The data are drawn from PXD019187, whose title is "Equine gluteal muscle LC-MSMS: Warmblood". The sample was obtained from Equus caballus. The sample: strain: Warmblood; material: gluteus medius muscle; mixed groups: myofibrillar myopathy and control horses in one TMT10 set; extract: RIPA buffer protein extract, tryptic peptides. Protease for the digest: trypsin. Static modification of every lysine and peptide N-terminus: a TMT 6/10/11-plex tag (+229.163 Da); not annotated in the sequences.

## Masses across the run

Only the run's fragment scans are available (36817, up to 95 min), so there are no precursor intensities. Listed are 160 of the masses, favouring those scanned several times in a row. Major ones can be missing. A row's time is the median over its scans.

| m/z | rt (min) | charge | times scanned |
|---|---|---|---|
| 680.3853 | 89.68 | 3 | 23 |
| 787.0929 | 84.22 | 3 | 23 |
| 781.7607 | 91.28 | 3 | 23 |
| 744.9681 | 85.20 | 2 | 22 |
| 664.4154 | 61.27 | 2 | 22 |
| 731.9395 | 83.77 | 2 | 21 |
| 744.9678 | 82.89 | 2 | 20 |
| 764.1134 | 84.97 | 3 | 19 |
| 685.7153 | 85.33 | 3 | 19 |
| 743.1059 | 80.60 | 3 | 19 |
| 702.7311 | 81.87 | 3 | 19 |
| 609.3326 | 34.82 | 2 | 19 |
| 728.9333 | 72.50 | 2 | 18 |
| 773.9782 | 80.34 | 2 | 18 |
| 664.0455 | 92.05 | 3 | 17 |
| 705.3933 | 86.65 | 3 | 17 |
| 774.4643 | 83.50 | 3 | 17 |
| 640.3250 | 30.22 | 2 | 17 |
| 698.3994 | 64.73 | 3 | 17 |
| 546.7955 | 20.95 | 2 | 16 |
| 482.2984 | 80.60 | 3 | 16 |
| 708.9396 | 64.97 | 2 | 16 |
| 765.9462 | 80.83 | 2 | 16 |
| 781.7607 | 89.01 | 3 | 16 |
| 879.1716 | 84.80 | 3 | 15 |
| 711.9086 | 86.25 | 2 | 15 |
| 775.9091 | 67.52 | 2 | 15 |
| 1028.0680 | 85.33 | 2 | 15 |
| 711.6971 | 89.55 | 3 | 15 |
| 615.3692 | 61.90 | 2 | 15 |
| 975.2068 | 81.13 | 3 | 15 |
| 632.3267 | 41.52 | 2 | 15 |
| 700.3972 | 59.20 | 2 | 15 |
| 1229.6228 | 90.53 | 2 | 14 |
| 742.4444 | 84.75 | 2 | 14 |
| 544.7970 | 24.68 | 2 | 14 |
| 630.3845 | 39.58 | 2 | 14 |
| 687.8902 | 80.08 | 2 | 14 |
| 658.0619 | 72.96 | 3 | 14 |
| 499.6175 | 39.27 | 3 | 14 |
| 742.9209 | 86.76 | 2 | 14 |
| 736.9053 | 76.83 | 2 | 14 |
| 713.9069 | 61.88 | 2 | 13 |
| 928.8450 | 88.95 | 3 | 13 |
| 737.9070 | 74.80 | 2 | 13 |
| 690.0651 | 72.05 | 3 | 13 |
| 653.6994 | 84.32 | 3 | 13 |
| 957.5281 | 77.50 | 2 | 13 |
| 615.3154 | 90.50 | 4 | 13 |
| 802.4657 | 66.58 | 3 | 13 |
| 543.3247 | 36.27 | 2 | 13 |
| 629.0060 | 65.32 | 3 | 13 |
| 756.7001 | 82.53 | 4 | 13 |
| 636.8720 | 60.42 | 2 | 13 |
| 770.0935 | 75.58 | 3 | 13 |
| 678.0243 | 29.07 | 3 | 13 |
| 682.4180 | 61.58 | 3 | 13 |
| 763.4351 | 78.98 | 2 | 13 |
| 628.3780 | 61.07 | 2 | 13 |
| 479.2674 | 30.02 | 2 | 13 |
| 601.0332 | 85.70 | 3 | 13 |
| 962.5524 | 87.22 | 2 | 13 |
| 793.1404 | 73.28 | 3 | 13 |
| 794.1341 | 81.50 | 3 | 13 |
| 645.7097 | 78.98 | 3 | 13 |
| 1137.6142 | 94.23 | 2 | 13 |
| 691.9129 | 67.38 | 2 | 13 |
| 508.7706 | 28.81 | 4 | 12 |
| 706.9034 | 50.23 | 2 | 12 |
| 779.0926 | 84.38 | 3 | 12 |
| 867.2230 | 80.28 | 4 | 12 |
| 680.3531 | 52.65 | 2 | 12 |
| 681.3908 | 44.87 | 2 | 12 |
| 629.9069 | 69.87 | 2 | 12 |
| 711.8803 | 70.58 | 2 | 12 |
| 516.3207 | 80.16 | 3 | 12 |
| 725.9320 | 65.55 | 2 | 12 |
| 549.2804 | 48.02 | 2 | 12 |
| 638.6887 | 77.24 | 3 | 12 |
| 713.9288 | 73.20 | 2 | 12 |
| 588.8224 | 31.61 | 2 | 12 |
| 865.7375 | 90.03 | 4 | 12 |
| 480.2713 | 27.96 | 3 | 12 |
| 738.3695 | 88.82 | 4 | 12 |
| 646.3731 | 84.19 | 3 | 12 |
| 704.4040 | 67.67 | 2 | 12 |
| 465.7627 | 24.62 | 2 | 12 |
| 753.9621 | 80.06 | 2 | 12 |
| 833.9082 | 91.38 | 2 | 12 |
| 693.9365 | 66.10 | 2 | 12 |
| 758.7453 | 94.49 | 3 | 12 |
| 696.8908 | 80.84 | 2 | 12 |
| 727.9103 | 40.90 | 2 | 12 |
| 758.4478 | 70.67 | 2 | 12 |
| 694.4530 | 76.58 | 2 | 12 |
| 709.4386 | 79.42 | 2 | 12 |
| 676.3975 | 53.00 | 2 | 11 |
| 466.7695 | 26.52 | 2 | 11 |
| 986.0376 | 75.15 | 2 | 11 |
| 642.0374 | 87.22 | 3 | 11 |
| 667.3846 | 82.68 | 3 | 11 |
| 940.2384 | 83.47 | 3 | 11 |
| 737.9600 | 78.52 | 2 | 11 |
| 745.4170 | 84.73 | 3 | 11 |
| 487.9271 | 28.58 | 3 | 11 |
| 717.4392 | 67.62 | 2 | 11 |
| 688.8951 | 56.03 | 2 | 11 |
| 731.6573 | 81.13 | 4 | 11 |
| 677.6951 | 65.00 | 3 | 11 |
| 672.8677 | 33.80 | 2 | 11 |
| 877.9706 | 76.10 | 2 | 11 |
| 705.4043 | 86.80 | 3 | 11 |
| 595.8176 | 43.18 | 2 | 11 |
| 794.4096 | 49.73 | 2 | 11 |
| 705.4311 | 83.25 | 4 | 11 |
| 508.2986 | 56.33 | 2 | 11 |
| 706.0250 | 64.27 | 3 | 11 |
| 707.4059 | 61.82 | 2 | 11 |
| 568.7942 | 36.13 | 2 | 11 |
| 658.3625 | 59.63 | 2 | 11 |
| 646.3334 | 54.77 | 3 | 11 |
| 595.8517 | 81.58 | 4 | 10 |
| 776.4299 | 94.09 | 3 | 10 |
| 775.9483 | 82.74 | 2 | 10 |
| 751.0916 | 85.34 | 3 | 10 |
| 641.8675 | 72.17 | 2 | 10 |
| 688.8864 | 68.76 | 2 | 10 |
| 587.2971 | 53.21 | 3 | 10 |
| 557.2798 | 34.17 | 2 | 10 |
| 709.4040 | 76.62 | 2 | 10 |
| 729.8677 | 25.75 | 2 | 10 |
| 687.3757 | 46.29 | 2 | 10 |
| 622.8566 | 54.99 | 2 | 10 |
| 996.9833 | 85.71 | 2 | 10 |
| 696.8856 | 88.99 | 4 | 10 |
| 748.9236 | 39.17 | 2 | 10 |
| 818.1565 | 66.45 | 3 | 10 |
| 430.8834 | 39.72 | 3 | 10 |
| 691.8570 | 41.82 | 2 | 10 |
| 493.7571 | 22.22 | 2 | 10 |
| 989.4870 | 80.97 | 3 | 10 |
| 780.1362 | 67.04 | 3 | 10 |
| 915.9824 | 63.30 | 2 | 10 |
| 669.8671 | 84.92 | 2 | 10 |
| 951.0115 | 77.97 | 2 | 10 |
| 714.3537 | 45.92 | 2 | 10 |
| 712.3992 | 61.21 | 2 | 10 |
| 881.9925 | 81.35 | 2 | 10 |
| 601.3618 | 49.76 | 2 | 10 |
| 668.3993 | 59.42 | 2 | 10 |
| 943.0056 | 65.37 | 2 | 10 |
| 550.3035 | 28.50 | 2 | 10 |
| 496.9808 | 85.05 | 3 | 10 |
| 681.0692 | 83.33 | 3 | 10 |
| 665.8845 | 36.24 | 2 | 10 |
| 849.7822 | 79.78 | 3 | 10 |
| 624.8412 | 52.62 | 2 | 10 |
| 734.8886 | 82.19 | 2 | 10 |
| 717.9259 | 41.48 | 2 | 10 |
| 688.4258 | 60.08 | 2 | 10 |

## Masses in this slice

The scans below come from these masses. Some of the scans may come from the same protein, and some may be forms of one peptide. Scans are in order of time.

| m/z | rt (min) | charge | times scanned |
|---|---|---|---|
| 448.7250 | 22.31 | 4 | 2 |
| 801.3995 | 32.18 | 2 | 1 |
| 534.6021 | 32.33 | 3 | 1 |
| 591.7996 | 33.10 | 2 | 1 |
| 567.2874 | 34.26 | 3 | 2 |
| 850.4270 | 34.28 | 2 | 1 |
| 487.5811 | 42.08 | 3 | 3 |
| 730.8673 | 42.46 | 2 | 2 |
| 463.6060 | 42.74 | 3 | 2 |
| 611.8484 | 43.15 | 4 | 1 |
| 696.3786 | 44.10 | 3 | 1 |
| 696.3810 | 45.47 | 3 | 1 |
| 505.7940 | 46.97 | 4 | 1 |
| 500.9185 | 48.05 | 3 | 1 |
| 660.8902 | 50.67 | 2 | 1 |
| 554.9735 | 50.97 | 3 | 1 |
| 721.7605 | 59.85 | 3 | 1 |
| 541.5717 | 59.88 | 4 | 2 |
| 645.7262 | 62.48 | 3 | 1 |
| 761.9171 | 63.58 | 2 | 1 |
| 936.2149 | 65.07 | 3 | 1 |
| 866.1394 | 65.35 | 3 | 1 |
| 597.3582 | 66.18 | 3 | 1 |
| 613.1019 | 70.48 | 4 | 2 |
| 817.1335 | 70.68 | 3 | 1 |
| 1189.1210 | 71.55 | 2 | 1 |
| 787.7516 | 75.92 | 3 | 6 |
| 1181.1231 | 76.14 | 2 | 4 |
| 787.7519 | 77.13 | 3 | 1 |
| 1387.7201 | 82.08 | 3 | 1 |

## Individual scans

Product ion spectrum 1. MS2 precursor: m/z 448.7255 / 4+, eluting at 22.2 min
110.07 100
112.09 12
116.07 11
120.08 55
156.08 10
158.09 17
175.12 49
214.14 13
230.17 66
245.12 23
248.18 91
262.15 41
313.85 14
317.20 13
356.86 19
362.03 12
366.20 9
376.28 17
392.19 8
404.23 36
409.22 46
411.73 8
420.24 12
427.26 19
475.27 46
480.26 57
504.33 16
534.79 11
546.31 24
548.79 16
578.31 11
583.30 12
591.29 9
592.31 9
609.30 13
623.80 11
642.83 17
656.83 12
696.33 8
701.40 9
First choice: SSAAHRQESEAFSR
Confidence: 0.99
Protein: Myomesin-1 (MYOM1, A0A9L0SLX0)
Matched peaks: y1 175.12; y2 262.15; y3 409.22; y4 480.26; y5 609.30; y6 696.33; y10(2+) 623.80; b1 317.20; b2 404.23; b3 475.27; b4 546.31; b6(2+) 420.24; b8(2+) 548.79; b8(3+) 366.20; b9(2+) 592.31; b10(2+) 656.83; y1-NH3 158.09; y2-NH3 245.12; y3-NH3 392.19; y5-H2O 591.29; b6-NH3(2+) 411.73; b9-H2O(2+) 583.30; imm(H) 110.07; imm(R-NH3) 112.09; imm(F) 120.08; cleaved tag 230.17

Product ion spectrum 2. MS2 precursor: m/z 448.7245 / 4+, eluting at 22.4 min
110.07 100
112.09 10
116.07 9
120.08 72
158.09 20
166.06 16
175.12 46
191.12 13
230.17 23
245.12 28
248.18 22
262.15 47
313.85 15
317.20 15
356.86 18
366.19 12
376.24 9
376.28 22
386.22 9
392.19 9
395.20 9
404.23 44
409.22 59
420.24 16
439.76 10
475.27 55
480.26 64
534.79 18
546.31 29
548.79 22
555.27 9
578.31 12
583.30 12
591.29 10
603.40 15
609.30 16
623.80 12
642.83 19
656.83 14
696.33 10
Same precursor as scan 1 and at about the same time. Shared peaks include scan 1's b10(2+), y1, y2, y3, y4, y5, y6 and y10(2+).
First choice: SSAAHRQESEAFSR
Confidence: 0.99
Protein: Myomesin-1 (MYOM1, A0A9L0SLX0)
Matched peaks: y1 175.12; y2 262.15; y3 409.22; y4 480.26; y5 609.30; y6 696.33; y9(2+) 555.27; y10(2+) 623.80; b1 317.20; b2 404.23; b3 475.27; b4 546.31; b6(2+) 420.24; b8(2+) 548.79; b8(3+) 366.19; b9(3+) 395.20; b10(2+) 656.83; y1-NH3 158.09; y2-NH3 245.12; y3-NH3 392.19; y5-H2O 591.29; b2-H2O 386.22; b9-H2O(2+) 583.30; a2 376.24; imm(H) 110.07; imm(R-NH3) 112.09; imm(F) 120.08; cleaved tag 230.17

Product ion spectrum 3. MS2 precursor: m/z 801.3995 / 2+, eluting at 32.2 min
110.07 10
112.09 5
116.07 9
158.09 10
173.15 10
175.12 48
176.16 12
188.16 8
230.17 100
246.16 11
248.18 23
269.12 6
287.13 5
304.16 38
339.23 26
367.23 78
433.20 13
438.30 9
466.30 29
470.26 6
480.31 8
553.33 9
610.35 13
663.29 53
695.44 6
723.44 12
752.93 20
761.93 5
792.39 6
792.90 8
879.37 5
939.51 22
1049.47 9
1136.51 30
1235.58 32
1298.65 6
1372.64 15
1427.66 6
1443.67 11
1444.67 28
First choice: HVSGITDTEEER
Confidence: 0.99
Protein: Myomesin-1 (MYOM1, A0A9L0SLX0)
Matched peaks: y1 175.12; y2 304.16; y3 433.20; y5 663.29; y7 879.37; y9 1049.47; y10 1136.51; y11 1235.58; b1 367.23; b2 466.30; b3 553.33; b4 610.35; b5 723.44; b7 939.51; b7(2+) 470.26; b10 1298.65; y1-NH3 158.09; y2-NH3 287.13; a1 339.23; a2 438.30; a5 695.44; prec-H2O(2+) 792.39; prec-NH3(2+) 792.90; imm(H) 110.07; imm(R-NH3) 112.09; cleaved tag 230.17

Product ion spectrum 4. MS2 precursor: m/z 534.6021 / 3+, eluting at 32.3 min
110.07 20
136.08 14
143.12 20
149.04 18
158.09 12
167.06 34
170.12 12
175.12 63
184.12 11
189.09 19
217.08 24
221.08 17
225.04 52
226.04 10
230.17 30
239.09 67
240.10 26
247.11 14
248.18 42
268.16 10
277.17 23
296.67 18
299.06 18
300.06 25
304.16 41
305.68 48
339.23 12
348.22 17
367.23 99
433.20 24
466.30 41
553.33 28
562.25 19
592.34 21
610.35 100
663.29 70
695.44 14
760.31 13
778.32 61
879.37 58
Same neutral mass as scan 3, at another charge and at about the same time. Shared peaks include that scan's b2, b3, b4, y1, y2, y3, y5 and y7.
First choice: HVSGITDTEEER
Confidence: 0.99
Protein: Myomesin-1 (MYOM1, A0A9L0SLX0)
Matched peaks: y1 175.12; y2 304.16; y3 433.20; y4 562.25; y5 663.29; y6 778.32; y7 879.37; b1 367.23; b1(2+) 184.12; b2 466.30; b3 553.33; b3(2+) 277.17; b4 610.35; b4(2+) 305.68; y1-NH3 158.09; y6-H2O 760.31; b3-H2O(2+) 268.16; b4-H2O 592.34; b4-H2O(2+) 296.67; a1 339.23; int TD-CO 189.09; int TD 217.08; imm(H) 110.07; cleaved tag 230.17

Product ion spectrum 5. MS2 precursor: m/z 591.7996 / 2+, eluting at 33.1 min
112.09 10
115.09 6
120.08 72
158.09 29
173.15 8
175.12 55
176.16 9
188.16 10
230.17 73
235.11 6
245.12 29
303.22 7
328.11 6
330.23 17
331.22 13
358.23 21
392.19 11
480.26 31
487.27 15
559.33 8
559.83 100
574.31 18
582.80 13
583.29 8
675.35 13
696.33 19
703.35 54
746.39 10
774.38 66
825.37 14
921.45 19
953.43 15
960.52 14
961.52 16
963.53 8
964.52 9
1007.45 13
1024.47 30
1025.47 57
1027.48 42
Against scan 2, this peptide measures about 609.28 Da lighter. Recurring here: scan 2's y1, y4 and y6.
First choice: QESEAFSR
Confidence: 0.99
Protein: Myomesin-1 (MYOM1, A0A9L0SLX0)
Matched peaks: y1 175.12; y4 480.26; y6 696.33; y7 825.37; b1 358.23; b2 487.27; b3 574.31; b4 703.35; b5 774.38; b6 921.45; y1-NH3 158.09; y2-NH3 245.12; y3-NH3 392.19; a1 330.23; a4 675.35; a5 746.39; prec-H2O(2+) 582.80; prec-NH3(2+) 583.29; int FS 235.11; imm(R-NH3) 112.09; imm(F) 120.08; cleaved tag 230.17

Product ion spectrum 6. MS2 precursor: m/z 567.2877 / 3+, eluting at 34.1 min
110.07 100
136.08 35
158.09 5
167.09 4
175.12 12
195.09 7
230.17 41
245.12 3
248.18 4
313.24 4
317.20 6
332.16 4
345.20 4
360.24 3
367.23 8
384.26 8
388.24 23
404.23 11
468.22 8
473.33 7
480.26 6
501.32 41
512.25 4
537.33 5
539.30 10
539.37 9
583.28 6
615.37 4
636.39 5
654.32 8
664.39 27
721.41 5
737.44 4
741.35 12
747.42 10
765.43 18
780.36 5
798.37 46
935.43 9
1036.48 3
First choice: SAIYTHGSAAYSSR
Confidence: 0.99
Protein: Myomesin-1 (MYOM1, A0A9L0SLX0)
Matched peaks: y1 175.12; y4 512.25; y5 583.28; y6 654.32; y7 741.35; y8 798.37; y9 935.43; y9(2+) 468.22; y10 1036.48; b1 317.20; b2 388.24; b3 501.32; b4 664.39; b5 765.43; b7(2+) 480.26; y1-NH3 158.09; y2-NH3 245.12; y3-NH3 332.16; y8-H2O 780.36; b5-H2O 747.42; a2 360.24; a3 473.33; a4 636.39; a5 737.44; int HG-CO 167.09; int HG 195.09; imm(H) 110.07; imm(Y) 136.08; cleaved tag 230.17

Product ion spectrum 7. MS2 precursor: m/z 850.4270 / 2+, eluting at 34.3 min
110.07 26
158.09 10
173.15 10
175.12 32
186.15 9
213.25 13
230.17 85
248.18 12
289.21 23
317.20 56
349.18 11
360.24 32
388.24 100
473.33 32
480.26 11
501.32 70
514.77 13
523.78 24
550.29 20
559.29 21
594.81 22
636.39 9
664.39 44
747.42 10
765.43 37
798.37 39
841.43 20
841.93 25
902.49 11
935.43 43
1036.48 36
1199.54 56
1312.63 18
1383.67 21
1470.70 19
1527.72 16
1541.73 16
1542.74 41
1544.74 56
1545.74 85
Same neutral mass as scan 6, at another charge and at about the same time. Shared peaks include that scan's b3, b4, b5, b7(2+), y1, y8, y9 and y10.
First choice: SAIYTHGSAAYSSR
Confidence: 0.99
Protein: Myomesin-1 (MYOM1, A0A9L0SLX0)
Matched peaks: y1 175.12; y3 349.18; y8 798.37; y9 935.43; y10 1036.48; y11 1199.54; y12 1312.63; y13 1383.67; b1 317.20; b2 388.24; b3 501.32; b4 664.39; b5 765.43; b6 902.49; b7(2+) 480.26; b8(2+) 523.78; b9(2+) 559.29; b10(2+) 594.81; y1-NH3 158.09; b5-H2O 747.42; b8-H2O(2+) 514.77; b9-H2O(2+) 550.29; a1 289.21; a2 360.24; a3 473.33; a4 636.39; prec-H2O(2+) 841.43; prec-NH3(2+) 841.93; imm(H) 110.07; cleaved tag 230.17

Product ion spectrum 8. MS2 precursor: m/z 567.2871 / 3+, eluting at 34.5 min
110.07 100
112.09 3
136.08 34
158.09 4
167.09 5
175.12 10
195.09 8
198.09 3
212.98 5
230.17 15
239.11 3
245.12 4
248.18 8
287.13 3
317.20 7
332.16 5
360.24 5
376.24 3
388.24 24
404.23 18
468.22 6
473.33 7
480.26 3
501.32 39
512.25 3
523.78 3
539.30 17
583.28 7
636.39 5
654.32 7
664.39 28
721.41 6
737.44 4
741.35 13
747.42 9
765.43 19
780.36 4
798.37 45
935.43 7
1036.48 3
The same neutral mass as scan 7, in a different charge state and at about the same time. Shared peaks include scan 7's b4, b5, b7(2+), b8(2+), y1, y8, y9 and y10.
First choice: SAIYTHGSAAYSSR
Confidence: 0.99
Protein: Myomesin-1 (MYOM1, A0A9L0SLX0)
Matched peaks: y1 175.12; y4 512.25; y5 583.28; y6 654.32; y7 741.35; y8 798.37; y9 935.43; y9(2+) 468.22; y10 1036.48; b1 317.20; b2 388.24; b3 501.32; b4 664.39; b5 765.43; b7(2+) 480.26; b8(2+) 523.78; y1-NH3 158.09; y2-NH3 245.12; y3-NH3 332.16; y8-H2O 780.36; b5-H2O 747.42; a2 360.24; a3 473.33; a4 636.39; a5 737.44; int HG-CO 167.09; int HG 195.09; int TH 239.11; int GSAA 287.13; imm(H) 110.07; imm(R-NH3) 112.09; imm(Y) 136.08; cleaved tag 230.17

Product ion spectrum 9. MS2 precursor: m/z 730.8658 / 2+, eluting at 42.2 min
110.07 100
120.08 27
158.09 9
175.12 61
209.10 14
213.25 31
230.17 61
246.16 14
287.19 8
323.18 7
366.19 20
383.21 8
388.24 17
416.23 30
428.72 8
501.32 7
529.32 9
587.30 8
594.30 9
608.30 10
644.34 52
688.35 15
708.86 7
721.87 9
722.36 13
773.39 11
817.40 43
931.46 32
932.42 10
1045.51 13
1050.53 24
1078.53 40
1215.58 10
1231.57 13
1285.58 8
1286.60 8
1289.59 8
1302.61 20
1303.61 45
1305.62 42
First choice: GELDETGFHAR
Confidence: 0.99
Protein: Myomesin-1 (MYOM1, A0A9L0SLX0)
Matched peaks: y1 175.12; y2 246.16; y3 383.21; y5 587.30; y6 688.35; y7 817.40; y8 932.42; y9 1045.51; b1 287.19; b2 416.23; b3 529.32; b4 644.34; b5 773.39; b7 931.46; b8 1078.53; b9 1215.58; b9(2+) 608.30; y1-NH3 158.09; y3-NH3 366.19; a2 388.24; a3 501.32; a8 1050.53; prec-H2O(2+) 721.87; prec-NH3(2+) 722.36; int HA 209.10; imm(H) 110.07; imm(F) 120.08; cleaved tag 230.17

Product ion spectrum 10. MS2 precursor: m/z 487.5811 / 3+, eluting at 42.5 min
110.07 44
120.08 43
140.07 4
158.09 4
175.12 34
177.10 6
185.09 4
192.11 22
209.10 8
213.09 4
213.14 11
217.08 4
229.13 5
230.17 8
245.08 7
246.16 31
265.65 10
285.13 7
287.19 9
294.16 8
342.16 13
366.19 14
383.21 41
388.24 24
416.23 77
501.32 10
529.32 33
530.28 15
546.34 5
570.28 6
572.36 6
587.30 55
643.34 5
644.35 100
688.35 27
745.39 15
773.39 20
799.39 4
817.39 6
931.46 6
The same neutral mass as scan 9, at another charge and at about the same time. The peaks in common include scan 9's b5, b7, y1, y2, y3, y5, y6 and y7.
First choice: GELDETGFHAR
Confidence: 0.99
Protein: Myomesin-1 (MYOM1, A0A9L0SLX0)
Matched peaks: y1 175.12; y2 246.16; y3 383.21; y3(2+) 192.11; y4 530.28; y4(2+) 265.65; y5 587.30; y5(2+) 294.16; y6 688.35; y7 817.39; b1 287.19; b2 416.23; b3 529.32; b4 644.35; b5 773.39; b7 931.46; y1-NH3 158.09; y2-NH3 229.13; y3-NH3 366.19; y5-NH3 570.28; y7-H2O 799.39; a2 388.24; a3 501.32; a5 745.39; int HA 209.10; int DE-CO 217.08; int DE 245.08; int FH 285.13; int GFH 342.16; imm(H) 110.07; imm(F) 120.08; cleaved tag 230.17

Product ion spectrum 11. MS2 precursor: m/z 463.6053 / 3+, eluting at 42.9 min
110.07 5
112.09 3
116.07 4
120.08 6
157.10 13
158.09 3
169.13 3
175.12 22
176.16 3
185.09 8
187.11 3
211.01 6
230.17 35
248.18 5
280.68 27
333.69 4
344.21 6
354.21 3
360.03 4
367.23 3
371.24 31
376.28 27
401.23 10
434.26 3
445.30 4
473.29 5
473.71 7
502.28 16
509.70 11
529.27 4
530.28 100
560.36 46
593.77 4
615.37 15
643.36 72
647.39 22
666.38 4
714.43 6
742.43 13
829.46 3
First choice: NGELVSPSK
Confidence: 0.99
Protein: Myomesin-1 (MYOM1, A0A9L0SLX0)
Matched peaks: y1 376.28; y3 560.36; y3(2+) 280.68; y4 647.39; b1 344.21; b2 401.23; b3 530.28; b4 643.36; b5 742.43; b6 829.46; y2-H2O 445.30; a3 502.28; a4 615.37; a5 714.43; int SP-CO 157.10; int SP 185.09; int VS 187.11; cleaved tag 230.17

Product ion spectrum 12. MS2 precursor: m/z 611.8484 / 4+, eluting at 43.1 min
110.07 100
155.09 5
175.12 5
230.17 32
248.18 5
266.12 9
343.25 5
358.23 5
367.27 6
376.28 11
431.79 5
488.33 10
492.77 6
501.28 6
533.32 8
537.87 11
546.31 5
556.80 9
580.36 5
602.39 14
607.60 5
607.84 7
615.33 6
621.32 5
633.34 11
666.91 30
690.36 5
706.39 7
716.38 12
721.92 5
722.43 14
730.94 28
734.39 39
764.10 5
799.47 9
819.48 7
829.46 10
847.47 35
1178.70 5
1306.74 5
First choice: QSTSTLHQEEVLEKK
Confidence: 0.99
Protein: Myomesin-1 (MYOM1, A0A9L0SLX0)
Matched peaks: y1 376.28; y2(2+) 367.27; y3(2+) 431.79; y4(2+) 488.33; y5(2+) 537.87; y6(2+) 602.39; y7(2+) 666.91; y8(2+) 730.94; y9(2+) 799.47; y9(3+) 533.32; b1 358.23; b3 546.31; b4 633.34; b5 734.39; b6 847.47; b7(2+) 492.77; b8(2+) 556.80; b9(2+) 621.32; y8-NH3(2+) 722.43; b4-H2O 615.33; b5-H2O 716.38; b6-H2O 829.46; a5 706.39; a6 819.48; prec-NH3(4+) 607.60; int HQ 266.12; imm(H) 110.07; cleaved tag 230.17; prec-NH3(4+)+i 607.84

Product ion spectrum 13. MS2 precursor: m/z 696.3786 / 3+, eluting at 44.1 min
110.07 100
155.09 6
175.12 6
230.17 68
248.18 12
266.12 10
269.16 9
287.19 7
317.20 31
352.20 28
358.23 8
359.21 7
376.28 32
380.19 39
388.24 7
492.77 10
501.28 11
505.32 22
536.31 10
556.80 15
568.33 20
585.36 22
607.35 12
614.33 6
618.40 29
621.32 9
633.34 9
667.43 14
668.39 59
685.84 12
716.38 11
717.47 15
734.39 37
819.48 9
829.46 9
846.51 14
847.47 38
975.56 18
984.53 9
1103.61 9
Compared with scan 12, the neutral mass is about 357.25 Da lighter. Recurring here: that scan's b1, b4, b5, b6, b7(2+), b8(2+), b9(2+) and y1.
First choice: QSTSTLHQEEVLEK
Confidence: 0.99
Protein: Myomesin-1 (MYOM1, A0A9L0SLX0)
Matched peaks: y1 376.28; y2 505.32; y3 618.40; y4 717.47; y5 846.51; y6 975.56; y7 1103.61; b1 358.23; b4 633.34; b5 734.39; b6 847.47; b7 984.53; b7(2+) 492.77; b8(2+) 556.80; b9(2+) 621.32; b10(2+) 685.84; b5-H2O 716.38; b6-H2O 829.46; a6 819.48; int HQ 266.12; int TLH 352.20; imm(H) 110.07; cleaved tag 230.17

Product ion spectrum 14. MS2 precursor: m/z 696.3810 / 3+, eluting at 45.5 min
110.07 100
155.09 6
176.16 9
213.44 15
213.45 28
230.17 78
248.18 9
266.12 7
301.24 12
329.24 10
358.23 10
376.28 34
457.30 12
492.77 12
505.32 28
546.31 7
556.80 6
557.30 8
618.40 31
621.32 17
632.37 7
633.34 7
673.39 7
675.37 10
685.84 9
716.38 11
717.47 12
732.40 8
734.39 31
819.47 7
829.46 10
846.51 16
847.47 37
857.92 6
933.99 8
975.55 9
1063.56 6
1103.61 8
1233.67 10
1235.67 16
Same precursor as scan 13. Shared peaks include scan 13's b10(2+), y1, y2, y3, y4, y5, y6 and y7.
First choice: QSTSTLHQEEVLEK
Confidence: 0.99
Protein: Myomesin-1 (MYOM1, A0A9L0SLX0)
Matched peaks: y1 376.28; y2 505.32; y3 618.40; y4 717.47; y5 846.51; y6 975.55; y7 1103.61; b1 358.23; b3 546.31; b4 633.34; b5 734.39; b6 847.47; b7(2+) 492.77; b8(2+) 556.80; b9(2+) 621.32; b10(2+) 685.84; b5-H2O 716.38; b6-H2O 829.46; a6 819.47; int HQ 266.12; imm(H) 110.07; cleaved tag 230.17; b8(2+)+i 557.30

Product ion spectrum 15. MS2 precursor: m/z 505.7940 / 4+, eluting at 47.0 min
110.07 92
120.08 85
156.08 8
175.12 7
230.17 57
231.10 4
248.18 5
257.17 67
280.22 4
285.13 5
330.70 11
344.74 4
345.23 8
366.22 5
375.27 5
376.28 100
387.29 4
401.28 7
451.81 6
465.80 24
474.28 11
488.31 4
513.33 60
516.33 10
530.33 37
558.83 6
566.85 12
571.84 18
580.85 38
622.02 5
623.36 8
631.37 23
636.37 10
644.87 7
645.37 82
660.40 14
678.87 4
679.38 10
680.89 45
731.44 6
First choice: KTLEETEAFHK
Confidence: 0.99
Protein: Myomesin-1 (MYOM1, A0A9L0SLX0)
Matched peaks: y1 376.28; y2 513.33; y2(2+) 257.17; y3 660.40; y3(2+) 330.70; y4 731.44; y4(2+) 366.22; b2(2+) 344.74; b3(2+) 401.28; b4(2+) 465.80; b5(2+) 530.33; b6(2+) 580.85; b7(2+) 645.37; b8(2+) 680.89; b6-H2O(2+) 571.84; b7-H2O(2+) 636.37; int ET 231.10; int FH 285.13; imm(H) 110.07; imm(F) 120.08; cleaved tag 230.17

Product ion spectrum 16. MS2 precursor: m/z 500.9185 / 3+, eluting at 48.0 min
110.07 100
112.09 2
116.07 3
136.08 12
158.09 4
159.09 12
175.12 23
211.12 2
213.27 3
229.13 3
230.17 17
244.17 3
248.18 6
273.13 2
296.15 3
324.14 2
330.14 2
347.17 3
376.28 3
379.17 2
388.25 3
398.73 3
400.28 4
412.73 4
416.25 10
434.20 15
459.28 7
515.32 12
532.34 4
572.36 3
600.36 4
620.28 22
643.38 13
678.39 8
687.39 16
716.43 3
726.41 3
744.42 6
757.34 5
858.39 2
First choice: WVQTHWSGDR
Confidence: 0.99
Protein: Myomesin-1 (MYOM1, A0A9L0SLX0)
Matched peaks: y1 175.12; y3 347.17; y4 434.20; y5 620.28; y6 757.34; y6(2+) 379.17; y7 858.39; b1 416.25; b2 515.32; b3 643.38; b4 744.42; y1-NH3 158.09; y3-NH3 330.14; b4-H2O 726.41; a1 388.25; a4 716.43; int HW-CO 296.15; int HW 324.14; imm(H) 110.07; imm(R-NH3) 112.09; imm(W) 159.09; cleaved tag 230.17

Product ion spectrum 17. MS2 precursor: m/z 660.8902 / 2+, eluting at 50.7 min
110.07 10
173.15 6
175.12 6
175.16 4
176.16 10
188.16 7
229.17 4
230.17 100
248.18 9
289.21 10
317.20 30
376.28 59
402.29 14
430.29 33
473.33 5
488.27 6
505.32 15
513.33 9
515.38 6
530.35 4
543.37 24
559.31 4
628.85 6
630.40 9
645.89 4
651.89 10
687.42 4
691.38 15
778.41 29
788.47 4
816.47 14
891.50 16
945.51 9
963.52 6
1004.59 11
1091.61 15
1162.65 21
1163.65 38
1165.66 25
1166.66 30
First choice: SLLSGEEK
Confidence: 0.99
Protein: Myomesin-1 (MYOM1, A0A9L0SLX0)
Matched peaks: y1 376.28; y2 505.32; y4 691.38; y5 778.41; y6 891.50; y7 1004.59; b1 317.20; b2 430.29; b3 543.37; b4 630.40; b5 687.42; b6 816.47; b7 945.51; a1 289.21; a2 402.29; a3 515.38; a6 788.47; prec-H2O(2+) 651.89; cleaved tag 230.17

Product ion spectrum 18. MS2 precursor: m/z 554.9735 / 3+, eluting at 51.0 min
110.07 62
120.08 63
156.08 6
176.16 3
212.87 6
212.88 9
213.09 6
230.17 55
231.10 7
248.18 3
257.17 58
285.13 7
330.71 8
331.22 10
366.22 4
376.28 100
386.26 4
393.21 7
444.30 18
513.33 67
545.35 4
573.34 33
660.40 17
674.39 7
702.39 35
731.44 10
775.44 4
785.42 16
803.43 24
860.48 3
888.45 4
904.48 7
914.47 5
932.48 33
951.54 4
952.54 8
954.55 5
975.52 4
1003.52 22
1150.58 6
Relative to scan 15, the neutral mass is about 357.25 Da lighter. Recurring here: scan 15's y1, y2, y2(2+), y3, y3(2+), y4 and y4(2+).
First choice: TLEETEAFHK
Confidence: 0.99
Protein: Myomesin-1 (MYOM1, A0A9L0SLX0)
Matched peaks: y1 376.28; y2 513.33; y2(2+) 257.17; y3 660.40; y3(2+) 330.71; y4 731.44; y4(2+) 366.22; y5 860.48; b1 331.22; b2 444.30; b3 573.34; b4 702.39; b5 803.43; b6 932.48; b7 1003.52; b8 1150.58; b5-H2O 785.42; b6-H2O 914.47; a3 545.35; a4 674.39; a5 775.44; a6 904.48; a7 975.52; int ET-H2O 213.09; int ET 231.10; int FH 285.13; imm(H) 110.07; imm(F) 120.08; cleaved tag 230.17

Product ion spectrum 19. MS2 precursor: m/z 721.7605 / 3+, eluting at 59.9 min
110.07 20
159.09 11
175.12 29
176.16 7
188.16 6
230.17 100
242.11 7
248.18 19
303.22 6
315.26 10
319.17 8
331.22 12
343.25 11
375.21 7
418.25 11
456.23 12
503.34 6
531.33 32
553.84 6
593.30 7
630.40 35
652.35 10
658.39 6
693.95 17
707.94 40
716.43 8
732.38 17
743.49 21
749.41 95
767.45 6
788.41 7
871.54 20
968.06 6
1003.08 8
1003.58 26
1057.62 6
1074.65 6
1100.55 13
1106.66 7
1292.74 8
First choice: TSLVLQWKPPVHSGR
Confidence: 0.99
Protein: Myomesin-1 (MYOM1, A0A9L0SLX0)
Matched peaks: y1 175.12; y3 319.17; y4 456.23; y6 652.35; y7 749.41; y7(2+) 375.21; y8 1106.66; y8(2+) 553.84; y9 1292.74; y11(2+) 767.45; b1 331.22; b2 418.25; b3 531.33; b4 630.40; b5 743.49; b6 871.54; b7 1057.62; b8(2+) 707.94; y7-NH3 732.38; a1 303.22; a3 503.34; imm(H) 110.07; imm(W) 159.09; cleaved tag 230.17

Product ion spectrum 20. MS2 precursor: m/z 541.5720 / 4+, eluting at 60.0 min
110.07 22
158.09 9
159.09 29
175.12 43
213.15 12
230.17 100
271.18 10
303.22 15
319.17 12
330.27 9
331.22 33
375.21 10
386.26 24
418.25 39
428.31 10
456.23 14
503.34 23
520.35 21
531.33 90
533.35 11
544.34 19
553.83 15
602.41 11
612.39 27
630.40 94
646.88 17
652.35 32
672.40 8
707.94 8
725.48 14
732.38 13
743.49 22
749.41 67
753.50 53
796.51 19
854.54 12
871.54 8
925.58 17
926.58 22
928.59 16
Same neutral mass as scan 19, in a different charge state and at about the same time. Recurring here: scan 19's b8(2+), y1, y3, y4, y6, y7, y7(2+) and y8(2+).
First choice: TSLVLQWKPPVHSGR
Confidence: 0.99
Protein: Myomesin-1 (MYOM1, A0A9L0SLX0)
Matched peaks: y1 175.12; y3 319.17; y4 456.23; y6 652.35; y7 749.41; y7(2+) 375.21; y8(2+) 553.83; y9(2+) 646.88; b1 331.22; b2 418.25; b3 531.33; b4 630.40; b5 743.49; b6 871.54; b8(2+) 707.94; y1-NH3 158.09; y7-NH3 732.38; b4-H2O 612.39; b5-H2O 725.48; a1 303.22; a3 503.34; a4 602.41; int WK 544.34; int QWK 672.40; imm(H) 110.07; imm(W) 159.09; cleaved tag 230.17

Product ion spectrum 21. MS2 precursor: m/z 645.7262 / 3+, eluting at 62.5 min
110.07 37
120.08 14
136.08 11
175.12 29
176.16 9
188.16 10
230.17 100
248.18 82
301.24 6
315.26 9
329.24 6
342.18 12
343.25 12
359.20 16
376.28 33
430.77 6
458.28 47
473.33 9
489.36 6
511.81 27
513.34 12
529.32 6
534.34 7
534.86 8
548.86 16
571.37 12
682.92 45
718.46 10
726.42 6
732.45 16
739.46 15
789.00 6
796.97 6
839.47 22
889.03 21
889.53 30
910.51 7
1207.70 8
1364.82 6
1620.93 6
First choice: LDIPKAPGNVIPSR
Confidence: 0.99
Protein: Myomesin-1 (MYOM1, A0A9L0SLX0)
Matched peaks: y1 175.12; y3 359.20; y8 839.47; y9 910.51; y12(2+) 739.46; y13(2+) 796.97; b1 343.25; b2 458.28; b3 571.37; b5(2+) 513.34; b6(2+) 548.86; b9 1364.82; b9(2+) 682.92; b10(2+) 732.45; b11(2+) 789.00; y3-NH3 342.18; a1 315.26; cleaved tag 230.17

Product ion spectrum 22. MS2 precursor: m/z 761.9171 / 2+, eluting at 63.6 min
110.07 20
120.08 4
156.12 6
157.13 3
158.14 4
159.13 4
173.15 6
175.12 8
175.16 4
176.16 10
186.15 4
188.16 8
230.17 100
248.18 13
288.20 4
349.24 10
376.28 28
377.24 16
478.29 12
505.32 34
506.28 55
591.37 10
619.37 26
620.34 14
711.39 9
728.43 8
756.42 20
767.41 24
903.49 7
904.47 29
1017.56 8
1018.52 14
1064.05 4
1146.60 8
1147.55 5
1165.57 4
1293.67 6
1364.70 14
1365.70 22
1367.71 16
First choice: FEIHFDEK
Confidence: 0.99
Protein: Myomesin-1 (MYOM1, A0A9L0SLX0)
Matched peaks: y1 376.28; y2 505.32; y3 620.34; y4 767.41; y5 904.47; y6 1017.56; y7 1146.60; b1 377.24; b2 506.28; b3 619.37; b4 756.42; b5 903.49; b6 1018.52; b7 1147.55; a1 349.24; a2 478.29; a3 591.37; a4 728.43; imm(H) 110.07; imm(F) 120.08; cleaved tag 230.17

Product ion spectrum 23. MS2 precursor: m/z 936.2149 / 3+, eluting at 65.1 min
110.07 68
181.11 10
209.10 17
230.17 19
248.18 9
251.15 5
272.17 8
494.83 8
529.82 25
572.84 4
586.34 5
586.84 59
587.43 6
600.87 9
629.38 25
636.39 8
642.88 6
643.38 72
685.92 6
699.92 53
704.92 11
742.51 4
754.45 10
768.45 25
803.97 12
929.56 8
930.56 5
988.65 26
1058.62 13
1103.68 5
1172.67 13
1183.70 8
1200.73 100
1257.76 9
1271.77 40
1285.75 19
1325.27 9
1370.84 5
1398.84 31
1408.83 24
First choice: KLNEDNLLHAPDFVIKPR
Confidence: 0.99
Protein: Myomesin-1 (MYOM1, A0A9L0SLX0)
Matched peaks: y2 272.17; y4 742.51; y6 988.65; y6(2+) 494.83; y7 1103.68; y8 1200.73; y8(2+) 600.87; y9 1271.77; y9(2+) 636.39; y10 1408.83; y10(2+) 704.92; b1 587.43; b5 1058.62; b5(2+) 529.82; b6 1172.67; b6(2+) 586.84; b7 1285.75; b7(2+) 643.38; b8 1398.84; b8(2+) 699.92; b9(2+) 768.45; b10(2+) 803.97; y8-NH3 1183.70; a7 1257.76; a8 1370.84; int HA-CO 181.11; int HA 209.10; int LH 251.15; int PDFVIK 929.56; imm(H) 110.07; cleaved tag 230.17; int PDFVIK+i 930.56

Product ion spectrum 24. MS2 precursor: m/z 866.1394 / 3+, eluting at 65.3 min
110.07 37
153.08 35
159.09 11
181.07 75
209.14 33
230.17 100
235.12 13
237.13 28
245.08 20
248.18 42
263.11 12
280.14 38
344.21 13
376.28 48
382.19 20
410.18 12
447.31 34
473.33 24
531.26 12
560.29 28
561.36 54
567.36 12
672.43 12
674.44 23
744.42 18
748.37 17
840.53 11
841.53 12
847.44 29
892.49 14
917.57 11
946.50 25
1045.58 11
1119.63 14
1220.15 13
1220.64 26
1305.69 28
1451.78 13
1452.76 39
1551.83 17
First choice: NTDTSVVVTWEESKDAK
Confidence: 0.99
Protein: Myomesin-1 (MYOM1, A0A9L0SLX0)
Matched peaks: y1 376.28; y2 447.31; y9 1551.83; b1 344.21; b3 560.29; b5 748.37; b6 847.44; b7 946.50; b8 1045.58; imm(W) 159.09; cleaved tag 230.17

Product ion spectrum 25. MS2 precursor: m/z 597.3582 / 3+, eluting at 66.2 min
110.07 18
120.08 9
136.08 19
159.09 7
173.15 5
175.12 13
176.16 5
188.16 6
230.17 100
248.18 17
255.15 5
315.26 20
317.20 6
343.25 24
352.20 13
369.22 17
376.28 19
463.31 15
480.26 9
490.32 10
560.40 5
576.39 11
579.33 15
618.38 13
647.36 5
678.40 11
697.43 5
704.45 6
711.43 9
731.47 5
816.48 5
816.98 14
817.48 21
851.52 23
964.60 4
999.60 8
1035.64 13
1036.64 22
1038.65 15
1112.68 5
First choice: SYVVLSWKPPR
Confidence: 0.99
Protein: Myomesin-1 (MYOM1, A0A9L0SLX0)
Matched peaks: y1 175.12; y3 369.22; y6 999.60; y7 1112.68; b1 317.20; b2 480.26; b3 579.33; b4 678.40; b8(2+) 711.43; y2-NH3 255.15; y3-NH3 352.20; imm(Y) 136.08; imm(W) 159.09; cleaved tag 230.17

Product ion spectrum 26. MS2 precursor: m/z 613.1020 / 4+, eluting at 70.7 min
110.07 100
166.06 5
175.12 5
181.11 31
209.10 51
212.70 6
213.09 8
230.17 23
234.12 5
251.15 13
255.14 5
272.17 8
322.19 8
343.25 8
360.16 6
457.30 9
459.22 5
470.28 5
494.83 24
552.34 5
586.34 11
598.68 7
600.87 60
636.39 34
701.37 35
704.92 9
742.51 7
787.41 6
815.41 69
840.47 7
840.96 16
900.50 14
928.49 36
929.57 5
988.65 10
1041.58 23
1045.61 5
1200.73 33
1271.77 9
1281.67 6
Compared with scan 23, this peptide measures about 357.24 Da lighter. Recurring here: scan 23's y4, y6, y6(2+), y8, y8(2+), y9, y9(2+) and y10(2+). Shifted by that mass: scan 23's b5 to 701.37 (b4 here), b6 to 815.41 (b5 here), b7 to 928.49 (b6 here), b8 to 1041.58 (b7 here).
First choice: LNEDNLLHAPDFVIKPR
Confidence: 0.99
Protein: Myomesin-1 (MYOM1, A0A9L0SLX0)
Matched peaks: y1 175.12; y2 272.17; y4 742.51; y6 988.65; y6(2+) 494.83; y7(2+) 552.34; y8 1200.73; y8(2+) 600.87; y9 1271.77; y9(2+) 636.39; y10(2+) 704.92; y10(3+) 470.28; b1 343.25; b2 457.30; b3 586.34; b4 701.37; b5 815.41; b6 928.49; b7 1041.58; y2-NH3 255.14; a5 787.41; a6 900.50; int HA-CO 181.11; int HA 209.10; int PD 213.09; int LH 251.15; int LHA 322.19; int PDF 360.16; int PDFV 459.22; int PDFVIK 929.57; imm(H) 110.07; cleaved tag 230.17

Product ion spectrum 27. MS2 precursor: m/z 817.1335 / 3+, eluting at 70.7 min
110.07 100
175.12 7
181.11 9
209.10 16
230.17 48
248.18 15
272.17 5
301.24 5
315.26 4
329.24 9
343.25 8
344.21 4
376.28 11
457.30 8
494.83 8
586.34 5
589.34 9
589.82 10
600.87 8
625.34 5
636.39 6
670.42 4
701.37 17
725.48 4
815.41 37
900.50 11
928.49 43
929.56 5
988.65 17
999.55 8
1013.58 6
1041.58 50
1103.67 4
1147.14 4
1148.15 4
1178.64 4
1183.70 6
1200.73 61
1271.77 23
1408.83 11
The same neutral mass as scan 26, at another charge and at about the same time. Shared peaks include that scan's y1, y2, y6, y6(2+), y8, y8(2+), y9 and y9(2+).
First choice: LNEDNLLHAPDFVIKPR
Confidence: 0.99
Protein: Myomesin-1 (MYOM1, A0A9L0SLX0)
Matched peaks: y1 175.12; y2 272.17; y6 988.65; y6(2+) 494.83; y7 1103.67; y8 1200.73; y8(2+) 600.87; y9 1271.77; y9(2+) 636.39; y10 1408.83; b1 343.25; b2 457.30; b3 586.34; b4 701.37; b5 815.41; b6 928.49; b7 1041.58; b8 1178.64; b8(2+) 589.82; b9(2+) 625.34; y4-NH3 725.48; y8-NH3 1183.70; a1 315.26; a6 900.50; a7 1013.58; int HA-CO 181.11; int HA 209.10; int PDFVIK 929.56; imm(H) 110.07; cleaved tag 230.17

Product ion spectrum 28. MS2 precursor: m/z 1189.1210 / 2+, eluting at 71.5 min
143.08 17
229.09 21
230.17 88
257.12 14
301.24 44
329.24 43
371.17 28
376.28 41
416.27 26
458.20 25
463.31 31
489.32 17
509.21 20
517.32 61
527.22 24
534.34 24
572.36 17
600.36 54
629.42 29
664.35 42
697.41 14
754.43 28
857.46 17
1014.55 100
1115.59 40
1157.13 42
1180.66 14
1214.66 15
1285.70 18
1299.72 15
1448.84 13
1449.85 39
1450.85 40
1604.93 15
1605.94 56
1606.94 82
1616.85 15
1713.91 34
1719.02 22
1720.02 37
First choice: VSTM[Oxidation]PPSFAVTPYGYASK
Confidence: 0.99
Protein: Myomesin-1 (MYOM1, A0A9L0SLX0)
Matched peaks: y1 376.28; y2 463.31; y3 534.34; y4 697.41; y5 754.43; y7 1014.55; y8 1115.59; y9 1214.66; y10 1285.70; y13 1616.85; y14 1713.91; y14(2+) 857.46; b1 329.24; b2 416.27; b3 517.32; b4 664.35; b4-CH4SO 600.36; b11-CH4SO 1299.72; a1 301.24; a3 489.32; prec-CH4SO(2+) 1157.13; cleaved tag 230.17

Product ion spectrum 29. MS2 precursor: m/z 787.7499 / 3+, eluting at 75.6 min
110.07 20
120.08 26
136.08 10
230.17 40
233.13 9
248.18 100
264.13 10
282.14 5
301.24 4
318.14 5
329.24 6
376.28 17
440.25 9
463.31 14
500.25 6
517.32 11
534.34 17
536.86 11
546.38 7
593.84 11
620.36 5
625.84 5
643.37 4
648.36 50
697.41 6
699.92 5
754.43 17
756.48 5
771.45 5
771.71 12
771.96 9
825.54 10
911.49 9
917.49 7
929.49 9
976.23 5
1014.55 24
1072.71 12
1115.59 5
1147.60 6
Against scan 28, the neutral mass is about 16.00 Da lighter. Shared peaks include scan 28's b3, y1, y2, y3, y4, y5, y7 and y8. Moved by the same mass: that scan's b4 to 648.36.
First choice: VSTMPPSFAVTPYGYASK
Confidence: 0.99
Protein: Myomesin-1 (MYOM1, A0A9L0SLX0)
Matched peaks: y1 376.28; y2 463.31; y3 534.34; y4 697.41; y5 754.43; y6 917.49; y7 1014.55; y8 1115.59; b1 329.24; b3 517.32; b4 648.36; b7 929.49; b9 1147.60; b7-H2O 911.49; a1 301.24; a4 620.36; int PPS-H2O 264.13; int PPS 282.14; int PYG 318.14; int PPSFA 500.25; imm(F) 120.08; imm(Y) 136.08; cleaved tag 230.17

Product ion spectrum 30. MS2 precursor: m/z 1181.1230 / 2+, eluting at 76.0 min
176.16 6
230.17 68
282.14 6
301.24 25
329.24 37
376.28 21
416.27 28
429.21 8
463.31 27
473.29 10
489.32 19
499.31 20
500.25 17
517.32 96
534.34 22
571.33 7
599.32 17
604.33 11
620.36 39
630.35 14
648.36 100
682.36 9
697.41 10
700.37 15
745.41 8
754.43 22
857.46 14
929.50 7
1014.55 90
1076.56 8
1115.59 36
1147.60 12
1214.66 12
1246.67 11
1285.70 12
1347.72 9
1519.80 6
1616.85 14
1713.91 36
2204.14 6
The same neutral mass as scan 29, at another charge and at about the same time. Shared peaks include that scan's b9, y1, y2, y3, y4, y5, y7 and y8.
First choice: VSTMPPSFAVTPYGYASK
Confidence: 0.99
Protein: Myomesin-1 (MYOM1, A0A9L0SLX0)
Matched peaks: y1 376.28; y2 463.31; y3 534.34; y4 697.41; y5 754.43; y7 1014.55; y8 1115.59; y9 1214.66; y10 1285.70; y12 1519.80; y13 1616.85; y14 1713.91; y14(2+) 857.46; b1 329.24; b2 416.27; b3 517.32; b4 648.36; b5 745.41; b7 929.50; b8 1076.56; b9 1147.60; b10 1246.67; b11 1347.72; y9-NH3(2+) 599.32; b3-H2O 499.31; b4-H2O 630.35; a1 301.24; a3 489.32; a4 620.36; int PPS 282.14; int PPSF 429.21; int PPSFA 500.25; cleaved tag 230.17

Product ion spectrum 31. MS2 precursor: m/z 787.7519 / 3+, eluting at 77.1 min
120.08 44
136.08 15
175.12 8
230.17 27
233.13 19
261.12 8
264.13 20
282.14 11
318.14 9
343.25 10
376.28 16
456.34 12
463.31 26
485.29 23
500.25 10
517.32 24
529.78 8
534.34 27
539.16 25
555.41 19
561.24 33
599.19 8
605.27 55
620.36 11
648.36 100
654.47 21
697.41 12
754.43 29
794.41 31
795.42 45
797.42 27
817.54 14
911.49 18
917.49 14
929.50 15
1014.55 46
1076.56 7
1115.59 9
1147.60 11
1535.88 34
The same neutral mass as scan 30, at another charge. Shared peaks include scan 30's b9, y1, y2, y3, y4, y5, y7 and y8.
First choice: VSTMPPSFAVTPYGYASK
Confidence: 0.99
Protein: Myomesin-1 (MYOM1, A0A9L0SLX0)
Matched peaks: y1 376.28; y2 463.31; y3 534.34; y4 697.41; y5 754.43; y6 917.49; y7 1014.55; y8 1115.59; b3 517.32; b4 648.36; b7 929.50; b8 1076.56; b9 1147.60; b7-H2O 911.49; a4 620.36; int PY-CO 233.13; int PY 261.12; int PPS-H2O 264.13; int PPS 282.14; int PYG 318.14; int PPSFA 500.25; imm(F) 120.08; imm(Y) 136.08; cleaved tag 230.17

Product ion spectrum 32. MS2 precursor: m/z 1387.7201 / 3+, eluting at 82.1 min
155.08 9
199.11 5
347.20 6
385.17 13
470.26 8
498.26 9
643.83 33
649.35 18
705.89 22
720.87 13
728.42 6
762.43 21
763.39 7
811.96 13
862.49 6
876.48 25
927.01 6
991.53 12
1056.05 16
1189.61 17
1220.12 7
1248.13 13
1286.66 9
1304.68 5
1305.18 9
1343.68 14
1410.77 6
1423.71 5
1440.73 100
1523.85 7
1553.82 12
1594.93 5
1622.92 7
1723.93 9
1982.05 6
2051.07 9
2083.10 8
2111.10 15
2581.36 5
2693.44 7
First choice: SRPSAPWTGQIIVTEEEPTEGIIPGPPTDLSVTEATR
Confidence: 0.99
Protein: Myomesin-1 (MYOM1, A0A9L0SLX0)
Matched peaks: y3 347.20; y7 763.39; y8 876.48; y11 1189.61; y12 1286.66; y12(2+) 643.83; y13 1343.68; y14 1440.73; y14(2+) 720.87; y15 1553.82; y20 2051.07; b5 728.42; b10(2+) 649.35; b11 1410.77; b11(2+) 705.89; b12 1523.85; b12(2+) 762.43; b13 1622.92; b13(2+) 811.96; b14(2+) 862.49; b15(2+) 927.01; b16 1982.05; b17 2111.10; b17(2+) 1056.05; b21(2+) 1248.13; b22(2+) 1304.68; y14-NH3 1423.71; a13 1594.93; a17 2083.10; int PG 155.08; int PT 199.11; int PTEG 385.17; int PTEGI 498.26; b22(2+)+i 1305.18

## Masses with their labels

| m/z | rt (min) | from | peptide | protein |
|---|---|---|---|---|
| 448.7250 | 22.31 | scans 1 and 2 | SSAAHRQESEAFSR | MYOM1 |
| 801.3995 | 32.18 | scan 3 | HVSGITDTEEER | MYOM1 |
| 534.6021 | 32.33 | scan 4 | HVSGITDTEEER | MYOM1 |
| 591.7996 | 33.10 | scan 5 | QESEAFSR | MYOM1 |
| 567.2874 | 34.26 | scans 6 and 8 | SAIYTHGSAAYSSR | MYOM1 |
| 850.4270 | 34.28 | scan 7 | SAIYTHGSAAYSSR | MYOM1 |
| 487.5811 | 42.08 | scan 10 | GELDETGFHAR | MYOM1 |
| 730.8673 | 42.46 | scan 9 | GELDETGFHAR | MYOM1 |
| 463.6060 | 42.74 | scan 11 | NGELVSPSK | MYOM1 |
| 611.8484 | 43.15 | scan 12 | QSTSTLHQEEVLEKK | MYOM1 |
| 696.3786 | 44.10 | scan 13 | QSTSTLHQEEVLEK | MYOM1 |
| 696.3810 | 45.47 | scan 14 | QSTSTLHQEEVLEK | MYOM1 |
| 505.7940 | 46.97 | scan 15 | KTLEETEAFHK | MYOM1 |
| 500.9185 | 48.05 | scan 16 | WVQTHWSGDR | MYOM1 |
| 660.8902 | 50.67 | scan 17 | SLLSGEEK | MYOM1 |
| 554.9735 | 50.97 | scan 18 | TLEETEAFHK | MYOM1 |
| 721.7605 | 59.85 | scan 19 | TSLVLQWKPPVHSGR | MYOM1 |
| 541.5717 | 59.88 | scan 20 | TSLVLQWKPPVHSGR | MYOM1 |
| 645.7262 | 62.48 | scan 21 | LDIPKAPGNVIPSR | MYOM1 |
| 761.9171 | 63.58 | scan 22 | FEIHFDEK | MYOM1 |
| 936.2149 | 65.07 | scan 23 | KLNEDNLLHAPDFVIKPR | MYOM1 |
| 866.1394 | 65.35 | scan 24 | NTDTSVVVTWEESKDAK | MYOM1 |
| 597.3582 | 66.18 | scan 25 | SYVVLSWKPPR | MYOM1 |
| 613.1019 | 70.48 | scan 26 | LNEDNLLHAPDFVIKPR | MYOM1 |
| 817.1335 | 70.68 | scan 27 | LNEDNLLHAPDFVIKPR | MYOM1 |
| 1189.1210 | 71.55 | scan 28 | VSTM[Oxidation]PPSFAVTPYGYASK | MYOM1 |
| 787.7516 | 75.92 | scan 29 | VSTMPPSFAVTPYGYASK | MYOM1 |
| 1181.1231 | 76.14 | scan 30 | VSTMPPSFAVTPYGYASK | MYOM1 |
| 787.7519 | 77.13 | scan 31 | VSTMPPSFAVTPYGYASK | MYOM1 |
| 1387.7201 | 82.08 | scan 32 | SRPSAPWTGQIIVTEEEPTEGIIPGPPTDLSVTEATR | MYOM1 |

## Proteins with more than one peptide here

- Scans 1, 2, 3, 4, 5, 6, 7, 8, 9, 10, 11, 12, 13, 14, 15, 16, 17, 18, 19, 20, 21, 22, 23, 24, 25, 26, 27, 28, 29, 30, 31 and 32: 21 peptides of Myomesin-1 (MYOM1, A0A9L0SLX0). These scans cover residues 36-63, 125-132, 150-161, 234-248, 265-293, 383-419, 455-473, 624-671, 745-775 and 1062-1076 of its 1693 residues.